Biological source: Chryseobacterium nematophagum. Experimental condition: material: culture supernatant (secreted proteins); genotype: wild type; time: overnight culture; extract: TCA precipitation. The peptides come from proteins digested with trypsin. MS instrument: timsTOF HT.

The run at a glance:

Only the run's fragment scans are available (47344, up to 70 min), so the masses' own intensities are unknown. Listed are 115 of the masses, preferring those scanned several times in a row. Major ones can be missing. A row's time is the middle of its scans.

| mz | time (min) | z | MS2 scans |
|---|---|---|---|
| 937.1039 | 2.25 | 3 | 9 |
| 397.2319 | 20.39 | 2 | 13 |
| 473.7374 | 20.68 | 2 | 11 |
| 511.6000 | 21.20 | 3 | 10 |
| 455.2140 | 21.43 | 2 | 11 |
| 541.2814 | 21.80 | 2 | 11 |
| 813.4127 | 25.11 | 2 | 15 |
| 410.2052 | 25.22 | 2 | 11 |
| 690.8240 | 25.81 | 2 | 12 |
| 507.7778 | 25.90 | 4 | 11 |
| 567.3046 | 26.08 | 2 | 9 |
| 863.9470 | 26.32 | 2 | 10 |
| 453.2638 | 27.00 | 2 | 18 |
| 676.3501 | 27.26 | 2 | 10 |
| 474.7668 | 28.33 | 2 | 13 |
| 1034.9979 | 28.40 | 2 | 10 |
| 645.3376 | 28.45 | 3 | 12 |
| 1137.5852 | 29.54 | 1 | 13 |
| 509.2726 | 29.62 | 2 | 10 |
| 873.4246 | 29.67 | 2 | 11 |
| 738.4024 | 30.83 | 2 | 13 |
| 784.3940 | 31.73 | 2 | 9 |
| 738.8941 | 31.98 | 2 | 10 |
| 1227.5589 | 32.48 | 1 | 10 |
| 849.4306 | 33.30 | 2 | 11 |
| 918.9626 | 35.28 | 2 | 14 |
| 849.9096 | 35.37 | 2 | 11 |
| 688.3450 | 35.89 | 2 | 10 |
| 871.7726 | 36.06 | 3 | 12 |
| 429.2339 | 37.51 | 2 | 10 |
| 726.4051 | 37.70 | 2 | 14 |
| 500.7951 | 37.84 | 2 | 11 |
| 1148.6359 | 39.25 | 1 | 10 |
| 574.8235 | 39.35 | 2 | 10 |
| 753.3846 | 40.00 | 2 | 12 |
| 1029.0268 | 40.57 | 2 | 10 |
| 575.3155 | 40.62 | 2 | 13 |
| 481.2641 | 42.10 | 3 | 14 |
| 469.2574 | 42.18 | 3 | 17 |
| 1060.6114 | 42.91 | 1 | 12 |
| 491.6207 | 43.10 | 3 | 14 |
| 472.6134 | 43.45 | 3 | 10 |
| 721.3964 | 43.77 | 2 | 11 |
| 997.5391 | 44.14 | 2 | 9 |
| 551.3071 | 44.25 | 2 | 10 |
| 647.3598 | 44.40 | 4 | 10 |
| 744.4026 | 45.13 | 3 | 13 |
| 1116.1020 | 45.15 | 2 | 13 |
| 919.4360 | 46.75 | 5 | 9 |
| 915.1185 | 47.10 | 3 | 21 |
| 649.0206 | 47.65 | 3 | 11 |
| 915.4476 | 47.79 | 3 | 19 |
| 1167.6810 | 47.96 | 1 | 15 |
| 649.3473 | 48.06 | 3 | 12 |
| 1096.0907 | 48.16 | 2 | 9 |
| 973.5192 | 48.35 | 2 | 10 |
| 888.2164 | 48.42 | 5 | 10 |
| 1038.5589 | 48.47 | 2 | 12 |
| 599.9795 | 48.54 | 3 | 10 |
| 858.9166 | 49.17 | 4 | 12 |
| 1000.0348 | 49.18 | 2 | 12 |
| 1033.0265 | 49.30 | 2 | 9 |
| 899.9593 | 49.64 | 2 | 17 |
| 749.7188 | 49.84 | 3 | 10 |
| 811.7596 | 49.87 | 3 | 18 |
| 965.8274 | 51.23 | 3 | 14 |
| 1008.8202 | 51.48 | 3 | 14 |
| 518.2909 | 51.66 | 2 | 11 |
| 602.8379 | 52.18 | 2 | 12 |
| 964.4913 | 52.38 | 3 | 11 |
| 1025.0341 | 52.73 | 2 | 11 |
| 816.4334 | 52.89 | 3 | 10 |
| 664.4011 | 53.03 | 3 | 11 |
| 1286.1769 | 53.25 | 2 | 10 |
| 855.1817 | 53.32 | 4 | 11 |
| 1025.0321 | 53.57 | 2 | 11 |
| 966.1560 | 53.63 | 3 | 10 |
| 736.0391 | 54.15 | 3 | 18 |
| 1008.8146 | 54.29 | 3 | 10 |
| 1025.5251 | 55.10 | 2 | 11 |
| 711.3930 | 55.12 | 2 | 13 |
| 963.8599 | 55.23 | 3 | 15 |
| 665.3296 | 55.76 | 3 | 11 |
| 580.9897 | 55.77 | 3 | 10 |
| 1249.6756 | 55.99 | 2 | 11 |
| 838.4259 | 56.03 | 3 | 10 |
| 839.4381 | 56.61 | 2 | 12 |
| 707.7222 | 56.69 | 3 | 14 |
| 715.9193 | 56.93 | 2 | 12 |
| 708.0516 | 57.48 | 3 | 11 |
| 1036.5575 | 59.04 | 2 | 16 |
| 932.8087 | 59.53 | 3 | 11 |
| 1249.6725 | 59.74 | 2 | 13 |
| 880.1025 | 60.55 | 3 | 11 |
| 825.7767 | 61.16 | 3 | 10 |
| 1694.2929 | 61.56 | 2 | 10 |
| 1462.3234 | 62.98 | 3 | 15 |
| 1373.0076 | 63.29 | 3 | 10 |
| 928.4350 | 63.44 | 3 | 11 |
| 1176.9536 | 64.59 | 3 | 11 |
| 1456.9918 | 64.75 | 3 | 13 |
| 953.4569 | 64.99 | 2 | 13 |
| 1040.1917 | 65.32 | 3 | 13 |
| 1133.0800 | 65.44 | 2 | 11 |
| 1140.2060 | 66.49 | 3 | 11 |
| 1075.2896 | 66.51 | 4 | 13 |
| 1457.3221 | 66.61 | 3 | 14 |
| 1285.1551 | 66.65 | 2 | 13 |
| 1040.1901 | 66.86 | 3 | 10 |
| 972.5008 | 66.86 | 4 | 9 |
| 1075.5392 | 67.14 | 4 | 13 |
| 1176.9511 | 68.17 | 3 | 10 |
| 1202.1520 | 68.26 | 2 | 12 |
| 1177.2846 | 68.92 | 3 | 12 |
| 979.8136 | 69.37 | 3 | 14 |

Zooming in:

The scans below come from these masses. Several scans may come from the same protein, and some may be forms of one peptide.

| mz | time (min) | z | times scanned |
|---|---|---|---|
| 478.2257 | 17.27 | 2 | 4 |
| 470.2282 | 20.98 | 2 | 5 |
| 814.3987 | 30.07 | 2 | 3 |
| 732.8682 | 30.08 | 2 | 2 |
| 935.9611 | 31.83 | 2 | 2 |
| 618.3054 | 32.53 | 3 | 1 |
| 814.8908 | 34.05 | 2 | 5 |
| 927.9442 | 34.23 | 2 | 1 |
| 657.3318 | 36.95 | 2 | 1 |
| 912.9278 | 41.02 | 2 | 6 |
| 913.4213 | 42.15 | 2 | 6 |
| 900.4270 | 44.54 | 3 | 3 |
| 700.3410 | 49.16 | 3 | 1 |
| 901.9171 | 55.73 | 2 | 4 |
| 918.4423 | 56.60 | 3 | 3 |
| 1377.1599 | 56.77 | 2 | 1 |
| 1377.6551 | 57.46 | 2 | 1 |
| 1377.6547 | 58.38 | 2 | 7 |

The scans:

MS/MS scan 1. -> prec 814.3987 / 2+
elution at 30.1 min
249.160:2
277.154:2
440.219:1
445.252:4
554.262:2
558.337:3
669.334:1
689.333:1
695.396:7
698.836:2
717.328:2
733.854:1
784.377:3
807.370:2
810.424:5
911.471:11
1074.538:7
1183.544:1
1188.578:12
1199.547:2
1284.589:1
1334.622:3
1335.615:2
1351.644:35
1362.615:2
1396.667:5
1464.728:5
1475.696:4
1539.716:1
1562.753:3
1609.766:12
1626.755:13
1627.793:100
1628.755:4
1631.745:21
Fragment matches: y4 at 445.252, y5 +L at 558.337, y6 +H at 695.396, y7 +D at 810.424, y8 +T at 911.471, y9 +Y at 1074.538, y10 +N at 1188.578, y11 +Y at 1351.644, y12 +I at 1464.728, b2 +YI at 277.154, b3 +Y at 440.219, b4 +N at 554.262, b5 +Y at 717.328, b9 at 1183.544, y11-17 at 1334.622, a2 at 249.160, a5 at 689.333, parent at 1627.793, y11-17 M+1 at 1335.615
Ranked matches: {"YIYNYTDHLGNVR": 0.99}
Protein: RHS repeat-associated core domain-containing protein (D1632_15395, A0A3M7L9P9)

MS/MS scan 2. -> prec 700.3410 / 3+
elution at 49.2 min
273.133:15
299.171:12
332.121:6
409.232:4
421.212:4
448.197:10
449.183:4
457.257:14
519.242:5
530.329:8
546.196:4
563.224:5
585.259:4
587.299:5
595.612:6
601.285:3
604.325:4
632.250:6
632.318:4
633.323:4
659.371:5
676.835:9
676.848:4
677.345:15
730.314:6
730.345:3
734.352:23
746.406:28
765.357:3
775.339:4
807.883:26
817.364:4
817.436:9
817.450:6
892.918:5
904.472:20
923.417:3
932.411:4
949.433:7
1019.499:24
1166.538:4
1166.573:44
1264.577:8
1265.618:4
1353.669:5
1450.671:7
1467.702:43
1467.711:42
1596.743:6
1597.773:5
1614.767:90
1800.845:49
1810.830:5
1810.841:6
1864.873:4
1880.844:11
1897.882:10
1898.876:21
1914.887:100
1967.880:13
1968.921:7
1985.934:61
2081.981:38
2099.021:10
Fragment matches: y5 at 530.329, y6 +E at 659.371, y7 +S at 746.406, y8 +A at 817.436, y9 +S at 904.472, y10 +D at 1019.499, y11 +F at 1166.573, y12^2 +V at 633.323, y13^2 +S at 676.835, y14 +D at 1467.702, y14^2 at 734.352, y15 +F at 1614.767, y15^2 at 807.883, y16 +W at 1800.845, y17 +N at 1914.887, y18 +A at 1985.934, b3 +IAN at 299.171, b5 +WF at 632.318, b16^2 at 892.918, y14-17 at 1450.671, y15-18 at 1596.743, y17-17 at 1897.882, y17-17^2 at 949.433, y18-17 at 1968.921, b6-17 at 730.314, b11-18 at 1264.577, a5 at 604.325, parent at 2099.021, int. NWF at 448.197, int. WFD at 449.183, int. NWFD at 563.224, y17-17 M+1 at 1898.876
Ranked matches: {"IANWFDSVFDSASESKAPK": 0.99}
Protein: RHS repeat-associated core domain-containing protein (D1632_15395, A0A3M7L9P9)

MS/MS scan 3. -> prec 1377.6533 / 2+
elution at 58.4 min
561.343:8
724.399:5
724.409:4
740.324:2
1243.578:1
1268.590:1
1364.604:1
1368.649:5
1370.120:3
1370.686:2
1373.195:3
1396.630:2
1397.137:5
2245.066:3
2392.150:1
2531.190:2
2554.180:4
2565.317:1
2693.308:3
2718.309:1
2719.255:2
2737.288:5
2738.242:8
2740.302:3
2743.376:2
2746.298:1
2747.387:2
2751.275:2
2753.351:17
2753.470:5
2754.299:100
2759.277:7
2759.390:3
Fragment matches: y5 at 561.343, y6 +Y at 724.399, y22 at 2554.180, b6 at 740.324, b12 at 1268.590, parent-18^2 at 1368.649, parent at 2754.299
Ranked matches: {"LSYFNN(+0.98)GSGVEVLEENNYYPFGLK": 0.50, "LSYFN(+0.98)NGSGVEVLEENNYYPFGLK": 0.05}
Same sequence; the site is what is uncertain.
Protein: RHS repeat-associated core domain-containing protein (D1632_15395, A0A3M7L9P9), if the peptide is right

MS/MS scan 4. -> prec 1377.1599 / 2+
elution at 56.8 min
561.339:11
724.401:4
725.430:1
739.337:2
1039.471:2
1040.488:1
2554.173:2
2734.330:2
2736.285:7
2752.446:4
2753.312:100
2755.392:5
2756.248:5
Fragment matches: y5 at 561.339, y6 +Y at 724.401, b6 at 739.337, b10 at 1039.471, parent at 2753.312
Ranked matches: {"LSYFNNGSGVEVLEENNYYPFGLK": 0.60}
Protein: RHS repeat-associated core domain-containing protein (D1632_15395, A0A3M7L9P9), if the peptide is right

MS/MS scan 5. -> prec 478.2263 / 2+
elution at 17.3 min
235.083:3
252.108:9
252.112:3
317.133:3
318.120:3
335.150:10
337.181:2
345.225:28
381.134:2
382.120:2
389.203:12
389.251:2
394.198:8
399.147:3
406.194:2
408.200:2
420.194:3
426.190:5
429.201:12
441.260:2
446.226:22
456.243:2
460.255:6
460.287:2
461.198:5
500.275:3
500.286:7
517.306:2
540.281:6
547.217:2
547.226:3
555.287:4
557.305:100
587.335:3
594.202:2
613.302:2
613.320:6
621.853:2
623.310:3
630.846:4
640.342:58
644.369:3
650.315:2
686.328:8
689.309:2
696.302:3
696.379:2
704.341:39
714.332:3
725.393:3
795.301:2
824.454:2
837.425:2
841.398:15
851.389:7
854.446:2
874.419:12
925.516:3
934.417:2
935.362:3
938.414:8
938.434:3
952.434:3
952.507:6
Fragment matches: y3 +IGR at 345.225, y4 +D at 460.255, y5 +P at 557.305, y6 +M(+15.99) at 704.341, y7 +H at 841.398, b2 +NH at 252.108, b3 +M(+15.99) at 399.147, y5-17 at 540.281, y6-64 at 640.342, y6-18 at 686.328, b2-17 at 235.083, b3-18 at 381.134, b3-17 at 382.120, b5-64 at 547.226, b5-17 at 594.202, parent-64^2 at 446.226
Ranked matches: {"NHM(+15.99)PDIGR": 0.99}
Protein: RHS repeat-associated core domain-containing protein (D1632_15395, A0A3M7L9P9)

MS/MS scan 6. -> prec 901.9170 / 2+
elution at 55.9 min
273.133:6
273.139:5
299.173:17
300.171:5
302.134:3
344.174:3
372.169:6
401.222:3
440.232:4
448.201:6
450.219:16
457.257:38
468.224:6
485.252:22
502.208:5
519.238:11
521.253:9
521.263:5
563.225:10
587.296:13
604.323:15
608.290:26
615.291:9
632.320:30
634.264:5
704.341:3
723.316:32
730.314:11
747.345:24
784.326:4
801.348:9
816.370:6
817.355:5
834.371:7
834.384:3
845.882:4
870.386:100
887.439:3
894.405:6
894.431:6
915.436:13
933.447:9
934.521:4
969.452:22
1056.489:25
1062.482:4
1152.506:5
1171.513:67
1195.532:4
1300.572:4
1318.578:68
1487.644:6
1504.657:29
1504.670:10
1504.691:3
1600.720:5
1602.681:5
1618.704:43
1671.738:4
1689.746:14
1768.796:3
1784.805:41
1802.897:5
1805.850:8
Against scan 2, the neutral mass is about 296.18 Da lighter. Recurring here: that scan's b3 and b5. Shifted by that mass: that scan's y7 to 450.219 (y4 here), y8 to 521.253 (y5 here), y9 to 608.290 (y6 here), y10 to 723.316 (y7 here), y11 to 870.386 (y8 here).
Fragment matches: y4 at 450.219, y5 +A at 521.253, y6 +S at 608.290, y7 +D at 723.316, y8 +F at 870.386, y9 +V at 969.452, y10 +S at 1056.489, y11 +D at 1171.513, y12 +F at 1318.578, y13 +W at 1504.657, y14 +N at 1618.704, y15 +A at 1689.746, b3 +IAN at 299.173, b4 +W at 485.252, b5 +F at 632.320, b6 +D at 747.345, b7 +S at 834.384, b8 +V at 933.447, b10 +FD at 1195.532, y12-18 at 1300.572, y13-17 at 1487.644, y14-17^2 at 801.348, y15-18 at 1671.738, b4-17 at 468.224, b5-17 at 615.291, b6-17 at 730.314, b7-18 at 816.370, b7-17 at 817.355, b8-18 at 915.436, a4 at 457.257, a5 at 604.323, int. DSV at 302.134, int. ANW at 372.169, int. NWF at 448.201, int. ANWF at 519.238, int. NWFD at 563.225
Ranked matches: {"IANWFDSVFDSASESK": 0.99}
Protein: RHS repeat-associated core domain-containing protein (D1632_15395, A0A3M7L9P9)

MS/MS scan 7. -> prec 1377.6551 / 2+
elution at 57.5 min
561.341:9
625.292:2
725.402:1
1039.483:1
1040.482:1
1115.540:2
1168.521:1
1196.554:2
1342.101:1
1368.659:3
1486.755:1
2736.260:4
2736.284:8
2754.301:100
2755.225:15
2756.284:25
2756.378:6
Fragment matches: y5 at 561.341, y9 at 1115.540, b5 at 625.292, b10 at 1039.483, b11 +E at 1168.521, parent-17^2 at 1368.659, b10 M+1 at 1040.482
Ranked matches: {"LSYFNNGSGVEVLEENNYYPFGLK with an M+1 precursor": 0.30, "LSYFNNGSGVEVLEENN(+0.98)YYPFGLK": 0.05, "LSYFNNGSGVEVLEEN(+0.98)NYYPFGLK": 0.05}
Protein: RHS repeat-associated core domain-containing protein (D1632_15395, A0A3M7L9P9), if the peptide is right

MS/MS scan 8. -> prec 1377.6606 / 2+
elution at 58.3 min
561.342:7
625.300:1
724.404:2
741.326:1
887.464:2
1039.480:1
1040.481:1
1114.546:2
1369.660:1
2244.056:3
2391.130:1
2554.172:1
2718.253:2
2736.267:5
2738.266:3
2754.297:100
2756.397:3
Fragment matches: y5 at 561.342, y6 +Y at 724.404, y7 +Y at 887.464, y20 at 2244.056, y21 +F at 2391.130, y22 +Y at 2554.172, b5 at 625.300, b10 at 1040.481, parent at 2754.297
Ranked matches: {"LSYFNN(+0.98)GSGVEVLEENNYYPFGLK": 0.55, "LSYFNNGSGVEVLEENN(+0.98)YYPFGLK": 0.10, "LSYFNNGSGVEVLEEN(+0.98)NYYPFGLK": 0.10}
Same sequence; the site is what is uncertain.
Protein: RHS repeat-associated core domain-containing protein (D1632_15395, A0A3M7L9P9), if the peptide is right

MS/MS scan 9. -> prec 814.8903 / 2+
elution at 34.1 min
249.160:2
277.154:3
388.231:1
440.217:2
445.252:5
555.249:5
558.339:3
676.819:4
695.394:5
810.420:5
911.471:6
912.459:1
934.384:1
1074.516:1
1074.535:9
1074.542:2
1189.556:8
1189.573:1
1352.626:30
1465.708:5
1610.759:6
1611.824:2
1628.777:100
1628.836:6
Relative to scan 1, the neutral mass is about 0.98 Da heavier. The peaks in common include scan 1's b2, b3, y4, y5, y6, y7, y8 and y9. Moved by the same mass: that scan's b4 to 555.249, y10 to 1189.556, y11 to 1352.626, y12 to 1465.708.
Fragment matches: y3 +NVR at 388.231, y4 +G at 445.252, y5 +L at 558.339, y6 +H at 695.394, y7 +D at 810.420, y8 +T at 911.471, y9 +Y at 1074.535, y10 +N(+0.98) at 1189.556, y11 +Y at 1352.626, y11^2 at 676.819, y12 +I at 1465.708, b2 +YI at 277.154, b3 +Y at 440.217, b4 +N(+0.98) at 555.249, b7 +YTD at 934.384, a2 at 249.160, parent at 1628.777
Ranked matches: {"YIYN(+0.98)YTDHLGNVR": 0.99}
Protein: RHS repeat-associated core domain-containing protein (D1632_15395, A0A3M7L9P9)

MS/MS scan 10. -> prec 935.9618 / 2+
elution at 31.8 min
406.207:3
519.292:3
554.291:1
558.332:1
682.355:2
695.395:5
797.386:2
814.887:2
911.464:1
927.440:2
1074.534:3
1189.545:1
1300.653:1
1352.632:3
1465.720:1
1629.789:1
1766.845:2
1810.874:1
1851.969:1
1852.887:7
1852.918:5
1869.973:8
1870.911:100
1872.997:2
Compared with scan 9, the neutral mass is about 242.14 Da heavier. The peaks in common include that scan's y5, y6, y8, y9, y10, y11 and y12. Shifted by that mass: scan 9's b2 to 519.292 (b4 here), b3 to 682.355 (b5 here), b4 to 797.386 (b6 here).
Fragment matches: y5 at 558.332, y6 +H at 695.395, y8 +TD at 911.464, y9 +Y at 1074.534, y10 +N(+0.98) at 1189.545, y11 +Y at 1352.632, y12 +I at 1465.720, y13^2 +Y at 814.887, b3 +NKY at 406.207, b4 +I at 519.292, b5 +Y at 682.355, b6 +N(+0.98) at 797.386, parent-17^2 at 927.440, parent at 1870.911
Ranked matches: {"NKYIYN(+0.98)YTDHLGNVR": 0.99}
Protein: RHS repeat-associated core domain-containing protein (D1632_15395, A0A3M7L9P9)

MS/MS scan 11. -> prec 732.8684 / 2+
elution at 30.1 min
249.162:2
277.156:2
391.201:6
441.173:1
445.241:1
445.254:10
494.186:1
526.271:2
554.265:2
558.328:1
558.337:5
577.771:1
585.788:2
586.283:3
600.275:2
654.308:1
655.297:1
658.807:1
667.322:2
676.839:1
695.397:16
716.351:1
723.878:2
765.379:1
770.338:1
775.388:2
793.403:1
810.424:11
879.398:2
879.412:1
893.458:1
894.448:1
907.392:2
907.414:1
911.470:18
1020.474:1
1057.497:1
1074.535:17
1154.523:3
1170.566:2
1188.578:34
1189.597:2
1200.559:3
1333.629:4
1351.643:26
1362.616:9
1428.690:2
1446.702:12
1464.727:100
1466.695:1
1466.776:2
Relative to scan 1, the neutral mass is about 163.06 Da lighter. Shared peaks include that scan's y4, y5, y6, y7, y8, y9, y10 and y11. Shifted by that mass: scan 1's b3 to 277.156 (b2 here), b4 to 391.201 (b3 here), b5 to 554.265 (b4 here), b9 to 1020.474 (b8 here).
Fragment matches: y4 at 445.254, y5 +L at 558.337, y6 +H at 695.397, y7 +D at 810.424, y8 +T at 911.470, y9 +Y at 1074.535, y10 +N at 1188.578, y11 +Y at 1351.643, b2 +IY at 277.156, b3 +N at 391.201, b4 +Y at 554.265, b6 +TD at 770.338, b7 +H at 907.392, b8 +L at 1020.474, y7-17 at 793.403, y8-18 at 893.458, y8-17 at 894.448, y9-17 at 1057.497, y10-18 at 1170.566, y10-18^2 at 585.788, y10-17^2 at 586.283, y11-18 at 1333.629, y11-18^2 at 667.322, a2 at 249.162, a4 at 526.271, a7 at 879.398, parent at 1464.727, int. NYTD at 494.186
Ranked matches: {"IYNYTDHLGNVR": 0.99}
Protein: RHS repeat-associated core domain-containing protein (D1632_15395, A0A3M7L9P9)

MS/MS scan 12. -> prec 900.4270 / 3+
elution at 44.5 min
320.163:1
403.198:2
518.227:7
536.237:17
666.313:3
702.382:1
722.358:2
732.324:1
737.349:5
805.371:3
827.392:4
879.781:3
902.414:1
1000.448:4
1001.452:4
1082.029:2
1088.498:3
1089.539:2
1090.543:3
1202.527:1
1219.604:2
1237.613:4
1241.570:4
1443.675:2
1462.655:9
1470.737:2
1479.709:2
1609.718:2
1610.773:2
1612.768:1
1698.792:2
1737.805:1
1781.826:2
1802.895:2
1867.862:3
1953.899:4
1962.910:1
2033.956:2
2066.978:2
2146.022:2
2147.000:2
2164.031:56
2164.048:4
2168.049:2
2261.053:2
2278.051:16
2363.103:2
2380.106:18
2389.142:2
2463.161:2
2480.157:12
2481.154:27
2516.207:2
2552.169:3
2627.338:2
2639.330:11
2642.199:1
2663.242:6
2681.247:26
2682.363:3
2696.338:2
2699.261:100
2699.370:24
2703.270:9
Fragment matches: y5 at 666.313, y6 +A at 737.349, y8 +TY at 1001.452, y9 +S at 1088.498, y10 +N at 1202.527, y12 +PY at 1462.655, y13 +F at 1609.718, y13^2 at 805.371, y14 +K at 1737.805, y16 +SE at 1953.899, y17 +L at 2066.978, y18 +P at 2164.031, y20 +TD at 2380.106, y21 +T at 2481.154, y22 +A at 2552.169, b3 +FAT at 320.163, b5 +TD at 536.237, b10 at 1090.543, b11 +F at 1237.613, b15 at 1698.792, b17 +TY at 1962.910, b18 +A at 2033.956, y18-18 at 2146.022, y18-17 at 2147.000, y19-18 at 2261.053, y20-17 at 2363.103, y21-18 at 2463.161, b4-18 at 403.198, b5-18 at 518.227, b11-18 at 1219.604, b13-18 at 1479.709, b16-18 at 1781.826, b19-18^2 at 1082.029, parent at 2699.261, int. PLSEKF at 702.382
Ranked matches: {"FATTDPLSEKFPYNSTYAFQ(+0.98)ENK": 0.50, "FATTDPLSEKFPYNSTYAFQEN(+0.98)K": 0.45}
Same sequence; the site is what is uncertain.
Protein: RHS repeat-associated core domain-containing protein (D1632_15395, A0A3M7L9P9)

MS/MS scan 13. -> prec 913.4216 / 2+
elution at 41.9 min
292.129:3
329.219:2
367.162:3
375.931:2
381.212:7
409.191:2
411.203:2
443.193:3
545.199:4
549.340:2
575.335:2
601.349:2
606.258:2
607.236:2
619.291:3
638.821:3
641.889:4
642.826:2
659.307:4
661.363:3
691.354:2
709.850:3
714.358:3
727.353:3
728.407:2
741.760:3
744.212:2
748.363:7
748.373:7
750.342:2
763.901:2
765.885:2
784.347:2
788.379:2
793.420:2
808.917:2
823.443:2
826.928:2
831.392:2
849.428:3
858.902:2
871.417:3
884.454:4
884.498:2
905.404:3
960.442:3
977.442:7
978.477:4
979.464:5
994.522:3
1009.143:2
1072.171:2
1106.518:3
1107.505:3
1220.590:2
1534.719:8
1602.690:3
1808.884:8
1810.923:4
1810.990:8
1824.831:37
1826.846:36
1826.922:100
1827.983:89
Fragment matches: y3 +SFK at 381.212, y5 +FY at 691.354, y6 +G at 748.363, y7 +T at 849.428, y8 +E at 978.477, y9 +Q(+0.98) at 1107.505, y10 +L at 1220.590, y13 +GQE at 1534.719, b2 +YQ at 292.129, b5 +GQE at 606.258, b8 +LQ(+0.98)E at 977.442, y7-18 at 831.392, y8-18 at 960.442
Ranked matches: {"YQGQELQ(+0.98)ETGFYSFK": 0.85}
Protein: RHS repeat-associated core domain-containing protein (D1632_15395, A0A3M7L9P9)

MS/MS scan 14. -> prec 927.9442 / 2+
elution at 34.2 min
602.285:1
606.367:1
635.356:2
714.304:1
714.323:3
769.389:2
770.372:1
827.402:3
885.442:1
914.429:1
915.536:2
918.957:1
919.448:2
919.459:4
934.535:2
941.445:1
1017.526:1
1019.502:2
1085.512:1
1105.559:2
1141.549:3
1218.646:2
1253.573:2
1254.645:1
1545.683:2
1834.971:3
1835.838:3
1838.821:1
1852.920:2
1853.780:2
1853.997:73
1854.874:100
Fragment matches: y4 at 602.285, y6 +PA at 770.372, y8 +GN at 941.445, y10 +LS at 1141.549, y11 +I at 1254.645, b6 at 714.323, b7 +L at 827.402, b8 +S at 914.429, b10 +GN at 1085.512, b12 +PA at 1253.573, b14 +YQ(+0.98) at 1545.683, parent at 1854.874
Ranked matches: {"HQ(+0.98)GYNILSGNPAYQ(+0.98)YK": 0.70, "HQGYN(+0.98)ILSGNPAYQ(+0.98)YK": 0.15}
Same sequence; the site is what is uncertain.
Protein: RHS repeat-associated core domain-containing protein (D1632_15395, A0A3M7L9P9)

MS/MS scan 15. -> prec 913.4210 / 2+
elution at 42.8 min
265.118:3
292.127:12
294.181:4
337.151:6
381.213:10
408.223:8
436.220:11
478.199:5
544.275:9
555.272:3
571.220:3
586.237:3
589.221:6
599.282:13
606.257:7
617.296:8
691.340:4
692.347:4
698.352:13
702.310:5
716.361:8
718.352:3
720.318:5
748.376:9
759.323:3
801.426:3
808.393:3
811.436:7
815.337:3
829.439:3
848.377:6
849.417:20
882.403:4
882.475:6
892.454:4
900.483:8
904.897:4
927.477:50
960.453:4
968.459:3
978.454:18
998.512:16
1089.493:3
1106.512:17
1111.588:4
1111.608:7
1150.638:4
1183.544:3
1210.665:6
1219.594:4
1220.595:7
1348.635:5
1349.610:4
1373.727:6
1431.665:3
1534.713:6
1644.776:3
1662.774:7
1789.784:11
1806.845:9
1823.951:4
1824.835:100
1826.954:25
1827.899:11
The same precursor as scan 13. A modification may sit on another residue here, which would move the fragments between the two sites. The peaks in common include scan 13's b2, y3, y5, y6, y7 and y13.
Fragment matches: y2 +FK at 294.181, y3 +S at 381.213, y4 +Y at 544.275, y5 +F at 691.340, y6 +G at 748.376, y7 +T at 849.417, y8 +E at 978.454, y9 +Q at 1106.512, y10 +L at 1219.594, y11 +E at 1348.635, y13 +GQ(+0.98) at 1534.713, y14 +Q at 1662.774, b2 +YQ at 292.127, b4 +GQ(+0.98) at 478.199, b6 +EL at 720.318, b7 +Q at 848.377, y8-18 at 960.453, y9-17 at 1089.493, y14-18 at 1644.776, b5-18 at 589.221, b6-18 at 702.310, parent-17^2 at 904.897
Ranked matches: {"YQGQ(+0.98)ELQETGFYSFK": 0.95}
Protein: RHS repeat-associated core domain-containing protein (D1632_15395, A0A3M7L9P9)

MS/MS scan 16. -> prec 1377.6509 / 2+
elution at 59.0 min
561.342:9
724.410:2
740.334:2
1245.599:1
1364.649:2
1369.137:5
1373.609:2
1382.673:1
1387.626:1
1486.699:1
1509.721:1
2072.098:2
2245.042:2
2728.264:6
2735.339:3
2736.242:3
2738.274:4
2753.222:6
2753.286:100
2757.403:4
Fragment matches: y5 at 561.342, y6 +Y at 724.410, y12 at 1486.699, b6 at 740.334, b13-17 at 1364.649, parent-17^2 at 1369.137
Ranked matches: {"LSYFNN(+0.98)GSGVEVLEENNYYPFGLK": 0.40, "LSYFN(+0.98)NGSGVEVLEENNYYPFGLK": 0.05, "LSYFNNGSGVEVLEENN(+0.98)YYPFGLK": 0.05, "LSYFNNGSGVEVLEEN(+0.98)NYYPFGLK": 0.05}
Same sequence; the site is what is uncertain.
Protein: RHS repeat-associated core domain-containing protein (D1632_15395, A0A3M7L9P9), if the peptide is right

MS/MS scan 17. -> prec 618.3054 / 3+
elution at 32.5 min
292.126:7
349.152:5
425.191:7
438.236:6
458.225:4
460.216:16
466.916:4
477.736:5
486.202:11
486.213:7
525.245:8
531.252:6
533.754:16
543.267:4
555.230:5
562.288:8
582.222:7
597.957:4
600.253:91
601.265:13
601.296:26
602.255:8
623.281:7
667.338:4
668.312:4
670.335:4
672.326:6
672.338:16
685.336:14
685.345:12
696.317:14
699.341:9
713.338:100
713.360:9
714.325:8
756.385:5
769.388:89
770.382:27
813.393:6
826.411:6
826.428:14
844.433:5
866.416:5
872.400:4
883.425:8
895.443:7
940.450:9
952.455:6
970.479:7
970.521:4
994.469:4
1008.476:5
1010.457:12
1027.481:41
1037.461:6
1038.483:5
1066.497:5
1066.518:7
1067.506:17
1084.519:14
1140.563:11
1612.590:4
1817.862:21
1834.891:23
Fragment matches: y3 +QYK at 438.236, y4 +Y at 601.296, y5 +A at 672.338, y6 +P at 769.388, y7 +N at 883.425, y8 +G at 940.450, y9 +S at 1027.481, y10 +L at 1140.563, b4 at 486.213, b5 +N at 600.253, b6 +I at 713.338, b7 +L at 826.428, b9 +SG at 970.479, b10 +N at 1084.519, y7-17 at 866.416, y9-17 at 1010.457, b6-17 at 696.317, b8-18 at 895.443, b9-18 at 952.455, b10-18 at 1066.497, b10-17 at 1067.506, b10-18^2 at 533.754, b13-18^2 at 699.341, a6 at 685.345, int. QGY at 349.152, int. PAYQ at 460.216, int. PAYQY at 623.281
Ranked matches: {"HQGYNILSGNPAYQYK": 0.99}
Protein: RHS repeat-associated core domain-containing protein (D1632_15395, A0A3M7L9P9)

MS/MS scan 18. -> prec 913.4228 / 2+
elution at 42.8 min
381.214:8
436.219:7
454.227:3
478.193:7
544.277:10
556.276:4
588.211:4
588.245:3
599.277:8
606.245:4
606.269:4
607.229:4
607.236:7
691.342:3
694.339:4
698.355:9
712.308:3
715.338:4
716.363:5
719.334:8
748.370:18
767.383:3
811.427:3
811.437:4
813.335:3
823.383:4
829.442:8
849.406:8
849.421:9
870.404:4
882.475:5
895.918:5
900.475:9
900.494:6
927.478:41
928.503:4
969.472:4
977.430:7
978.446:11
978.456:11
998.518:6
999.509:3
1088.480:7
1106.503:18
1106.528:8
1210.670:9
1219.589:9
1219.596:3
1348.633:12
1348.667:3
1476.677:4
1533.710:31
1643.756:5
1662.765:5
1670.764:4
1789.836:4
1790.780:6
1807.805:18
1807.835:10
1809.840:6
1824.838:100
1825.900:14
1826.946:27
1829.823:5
Same precursor as scan 13. A modification may sit on another residue here, which would move the fragments between the two sites. The peaks in common include scan 13's b8, y3, y5, y6, y7 and y8.
Fragment matches: y3 +SFK at 381.214, y4 +Y at 544.277, y5 +F at 691.342, y6 +G at 748.370, y7 +T at 849.421, y8 +E at 978.456, y9 +Q at 1106.503, y10 +L at 1219.596, y11 +E at 1348.633, y12 +Q at 1476.677, y13 +G at 1533.710, y14 +Q(+0.98) at 1662.765, b4 at 478.193, b5 +E at 607.236, b8 +LQE at 977.430, y14-17^2 at 823.383
Ranked matches: {"YQ(+0.98)GQELQETGFYSFK": 0.80, "YQGQELQETGFYSFK with an M+1 precursor": 0.15}
The extra dalton could be deamidation or an isotope peak.
Protein: RHS repeat-associated core domain-containing protein (D1632_15395, A0A3M7L9P9)

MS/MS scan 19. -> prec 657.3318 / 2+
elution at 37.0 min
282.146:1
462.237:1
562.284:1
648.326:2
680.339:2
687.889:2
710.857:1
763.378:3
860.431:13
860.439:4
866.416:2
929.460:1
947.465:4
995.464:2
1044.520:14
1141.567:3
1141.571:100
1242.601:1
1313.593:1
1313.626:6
Fragment matches: y3 +WEK at 462.237, y6 +PGF at 763.378, y7 +P at 860.431, y8 +S at 947.465, y9 +P at 1044.520, y10 +P at 1141.567, y11 +T at 1242.601, b7 at 648.326, y8-18 at 929.460, y10-18^2 at 562.284, int. PPS at 282.146
Ranked matches: {"ATPPSPPGFWEK": 0.99}
Protein: RHS repeat-associated core domain-containing protein (D1632_15395, A0A3M7L9P9)

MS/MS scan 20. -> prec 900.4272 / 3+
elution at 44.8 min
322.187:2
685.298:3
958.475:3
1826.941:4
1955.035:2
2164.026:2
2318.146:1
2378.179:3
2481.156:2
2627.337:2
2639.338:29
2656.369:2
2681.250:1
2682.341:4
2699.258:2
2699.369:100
Fragment matches: y18 at 2164.026, y21 +TTD at 2481.156, parent at 2699.258
Ranked matches: {"FATTDPLSEKFPYNSTYAFQ(+0.98)ENK": 0.15, "FATTDPLSEKFPYNSTYAFQEN(+0.98)K": 0.10, "FATTDPLSEKFPYN(+0.98)STYAFQENK": 0.10}
Same sequence; the site is what is uncertain.
Protein: RHS repeat-associated core domain-containing protein (D1632_15395, A0A3M7L9P9), if the peptide is right

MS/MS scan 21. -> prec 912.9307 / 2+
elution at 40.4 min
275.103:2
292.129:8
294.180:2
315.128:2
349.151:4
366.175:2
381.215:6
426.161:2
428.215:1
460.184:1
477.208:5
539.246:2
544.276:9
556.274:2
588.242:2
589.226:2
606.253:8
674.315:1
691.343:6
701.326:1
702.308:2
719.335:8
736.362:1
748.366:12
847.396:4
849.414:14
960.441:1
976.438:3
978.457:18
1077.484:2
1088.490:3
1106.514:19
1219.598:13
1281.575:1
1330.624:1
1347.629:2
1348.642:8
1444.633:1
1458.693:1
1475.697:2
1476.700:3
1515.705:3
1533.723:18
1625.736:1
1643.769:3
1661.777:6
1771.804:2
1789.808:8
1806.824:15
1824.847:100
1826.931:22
Compared with scan 15, this peptide measures about 0.98 Da lighter. Shared peaks include that scan's y4, y5, y6, y7, y8, y9, y10 and y11. Shifted by that mass: that scan's b4 to 477.208, b6 to 719.335, b7 to 847.396, y13 to 1533.723, y14 to 1661.777.
Fragment matches: y2 +FK at 294.180, y3 +S at 381.215, y4 +Y at 544.276, y5 +F at 691.343, y6 +G at 748.366, y7 +T at 849.414, y8 +E at 978.457, y9 +Q at 1106.514, y10 +L at 1219.598, y11 +E at 1348.642, y12 +Q at 1476.700, y13 +G at 1533.723, y14 +Q at 1661.777, b2 +YQ at 292.129, b3 +G at 349.151, b4 +Q at 477.208, b5 +E at 606.253, b6 +L at 719.335, b7 +Q at 847.396, b8 +E at 976.438, b9 +T at 1077.484, b11 +GF at 1281.575, b12 +Y at 1444.633, y5-17 at 674.315, y8-18 at 960.441, y11-18 at 1330.624, y12-18 at 1458.693, y13-18 at 1515.705, y14-18 at 1643.769, b2-17 at 275.103, b4-17 at 460.184, b5-18 at 588.242, b5-17 at 589.226, b6-18 at 701.326, b6-17 at 702.308, parent at 1824.847, int. GQE at 315.128, int. GQEL at 428.215
Ranked matches: {"YQGQELQETGFYSFK": 0.99}
Protein: RHS repeat-associated core domain-containing protein (D1632_15395, A0A3M7L9P9)

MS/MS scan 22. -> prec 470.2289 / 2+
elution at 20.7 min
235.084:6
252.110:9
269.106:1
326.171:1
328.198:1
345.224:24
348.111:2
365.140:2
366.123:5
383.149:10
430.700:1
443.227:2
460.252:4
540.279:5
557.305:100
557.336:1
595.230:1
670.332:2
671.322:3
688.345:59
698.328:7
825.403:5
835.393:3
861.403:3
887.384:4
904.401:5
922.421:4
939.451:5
Relative to scan 5, this peptide measures about 15.99 Da lighter. Recurring here: that scan's b2, y3, y4 and y5. Shifted by that mass: that scan's b3 to 383.149, y6 to 688.345, y7 to 825.403.
Fragment matches: y3 +IGR at 345.224, y4 +D at 460.252, y5 +P at 557.305, y6 +M at 688.345, y7 +H at 825.403, b2 +NH at 252.110, b3 +M at 383.149, b5 +PD at 595.230, y3-17 at 328.198, y4-17 at 443.227, y5-17 at 540.279, y6-18 at 670.332, y6-17 at 671.322, b2-17 at 235.084, b3-18 at 365.140, b3-17 at 366.123, parent at 939.451, int. HM at 269.106, int. PDI at 326.171
Ranked matches: {"NHMPDIGR": 0.99}
Protein: RHS repeat-associated core domain-containing protein (D1632_15395, A0A3M7L9P9)

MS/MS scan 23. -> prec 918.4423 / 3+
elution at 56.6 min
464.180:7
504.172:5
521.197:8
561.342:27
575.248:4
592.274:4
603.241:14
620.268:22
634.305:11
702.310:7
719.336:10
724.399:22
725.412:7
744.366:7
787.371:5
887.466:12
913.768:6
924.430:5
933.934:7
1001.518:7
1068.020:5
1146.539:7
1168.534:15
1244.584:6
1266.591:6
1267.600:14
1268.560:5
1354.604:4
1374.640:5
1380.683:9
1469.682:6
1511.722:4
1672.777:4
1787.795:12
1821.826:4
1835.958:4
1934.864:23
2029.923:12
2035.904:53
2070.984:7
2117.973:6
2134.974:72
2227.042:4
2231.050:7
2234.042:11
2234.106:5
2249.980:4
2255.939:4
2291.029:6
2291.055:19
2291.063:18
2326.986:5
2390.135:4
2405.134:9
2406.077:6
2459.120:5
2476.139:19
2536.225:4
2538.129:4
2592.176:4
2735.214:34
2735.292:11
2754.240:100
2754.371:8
Fragment matches: y5 at 561.342, y6 +Y at 724.399, y7 +Y at 887.466, y8 +N at 1001.518, y10 +EN at 1244.584, y21 at 2390.135, b11 at 1168.534, b12 +V at 1267.600, b13 +L at 1380.683, b18 at 2029.923, y12-17 at 1469.682, b22-18 at 2476.139
Ranked matches: {"LSYFNNGSGVEVLEENNYYPFGLK": 0.90}
Protein: RHS repeat-associated core domain-containing protein (D1632_15395, A0A3M7L9P9)
Likely also present: YDANGVVTFDTQDTGFVHSSYGM(+15.99)VK/3 at m/z 918.75, with b4 at 464.180, b5 at 521.197, b6 at 620.268, b7 at 719.336, y7 at 787.371, y8 at 924.430, y15 at 1672.777, y16 at 1787.795, y17 at 1934.864, y18 at 2035.904, y19 at 2134.974, y20 at 2234.042, y21 at 2291.063

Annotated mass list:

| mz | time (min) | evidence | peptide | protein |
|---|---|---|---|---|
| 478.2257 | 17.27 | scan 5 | NHM(+15.99)PDIGR | RHS repeat-associated core domain-containing protein (A0A3M7L9P9) |
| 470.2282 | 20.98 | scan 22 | NHMPDIGR | RHS repeat-associated core domain-containing protein (A0A3M7L9P9) |
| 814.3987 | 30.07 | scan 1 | YIYNYTDHLGNVR | RHS repeat-associated core domain-containing protein (A0A3M7L9P9) |
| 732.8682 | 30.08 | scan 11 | IYNYTDHLGNVR | RHS repeat-associated core domain-containing protein (A0A3M7L9P9) |
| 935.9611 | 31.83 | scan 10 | NKYIYN(+0.98)YTDHLGNVR | RHS repeat-associated core domain-containing protein (A0A3M7L9P9) |
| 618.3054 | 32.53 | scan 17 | HQGYNILSGNPAYQYK | RHS repeat-associated core domain-containing protein (A0A3M7L9P9) |
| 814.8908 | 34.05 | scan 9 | YIYN(+0.98)YTDHLGNVR | RHS repeat-associated core domain-containing protein (A0A3M7L9P9) |
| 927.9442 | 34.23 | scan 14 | HQ(+0.98)GYNILSGNPAYQ(+0.98)YK (site uncertain) | RHS repeat-associated core domain-containing protein (A0A3M7L9P9) |
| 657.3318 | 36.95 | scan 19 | ATPPSPPGFWEK | RHS repeat-associated core domain-containing protein (A0A3M7L9P9) |
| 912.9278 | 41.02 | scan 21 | YQGQELQETGFYSFK | RHS repeat-associated core domain-containing protein (A0A3M7L9P9) |
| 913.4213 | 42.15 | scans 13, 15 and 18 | YQGQ(+0.98)ELQETGFYSFK | RHS repeat-associated core domain-containing protein (A0A3M7L9P9) |
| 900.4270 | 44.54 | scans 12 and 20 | FATTDPLSEKFPYNSTYAFQ(+0.98)ENK (site uncertain) | RHS repeat-associated core domain-containing protein (A0A3M7L9P9) |
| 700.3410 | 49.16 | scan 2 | IANWFDSVFDSASESKAPK | RHS repeat-associated core domain-containing protein (A0A3M7L9P9) |
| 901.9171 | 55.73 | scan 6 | IANWFDSVFDSASESK | RHS repeat-associated core domain-containing protein (A0A3M7L9P9) |
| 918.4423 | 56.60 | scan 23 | LSYFNNGSGVEVLEENNYYPFGLK | RHS repeat-associated core domain-containing protein (A0A3M7L9P9) |
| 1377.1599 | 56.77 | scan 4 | LSYFNNGSGVEVLEENNYYPFGLK (uncertain) | RHS repeat-associated core domain-containing protein (A0A3M7L9P9), if the peptide is right |
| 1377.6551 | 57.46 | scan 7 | LSYFNNGSGVEVLEENNYYPFGLK with an M+1 precursor (only a guess) | RHS repeat-associated core domain-containing protein (A0A3M7L9P9), if the peptide is right |
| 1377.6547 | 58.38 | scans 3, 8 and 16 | LSYFNN(+0.98)GSGVEVLEENNYYPFGLK (uncertain) | RHS repeat-associated core domain-containing protein (A0A3M7L9P9), if the peptide is right |

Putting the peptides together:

- Scans 1, 2, 5, 6, 9, 10, 11, 12, 13, 14, 15, 17, 18, 19, 21, 22 and 23: 11 peptides of RHS repeat-associated core domain-containing protein (D1632_15395, A0A3M7L9P9). These scans cover residues 795-864, 867-897 and 947-977 of its 1097 residues. Scans 3, 4, 7, 8, 16 and 20 may belong here too.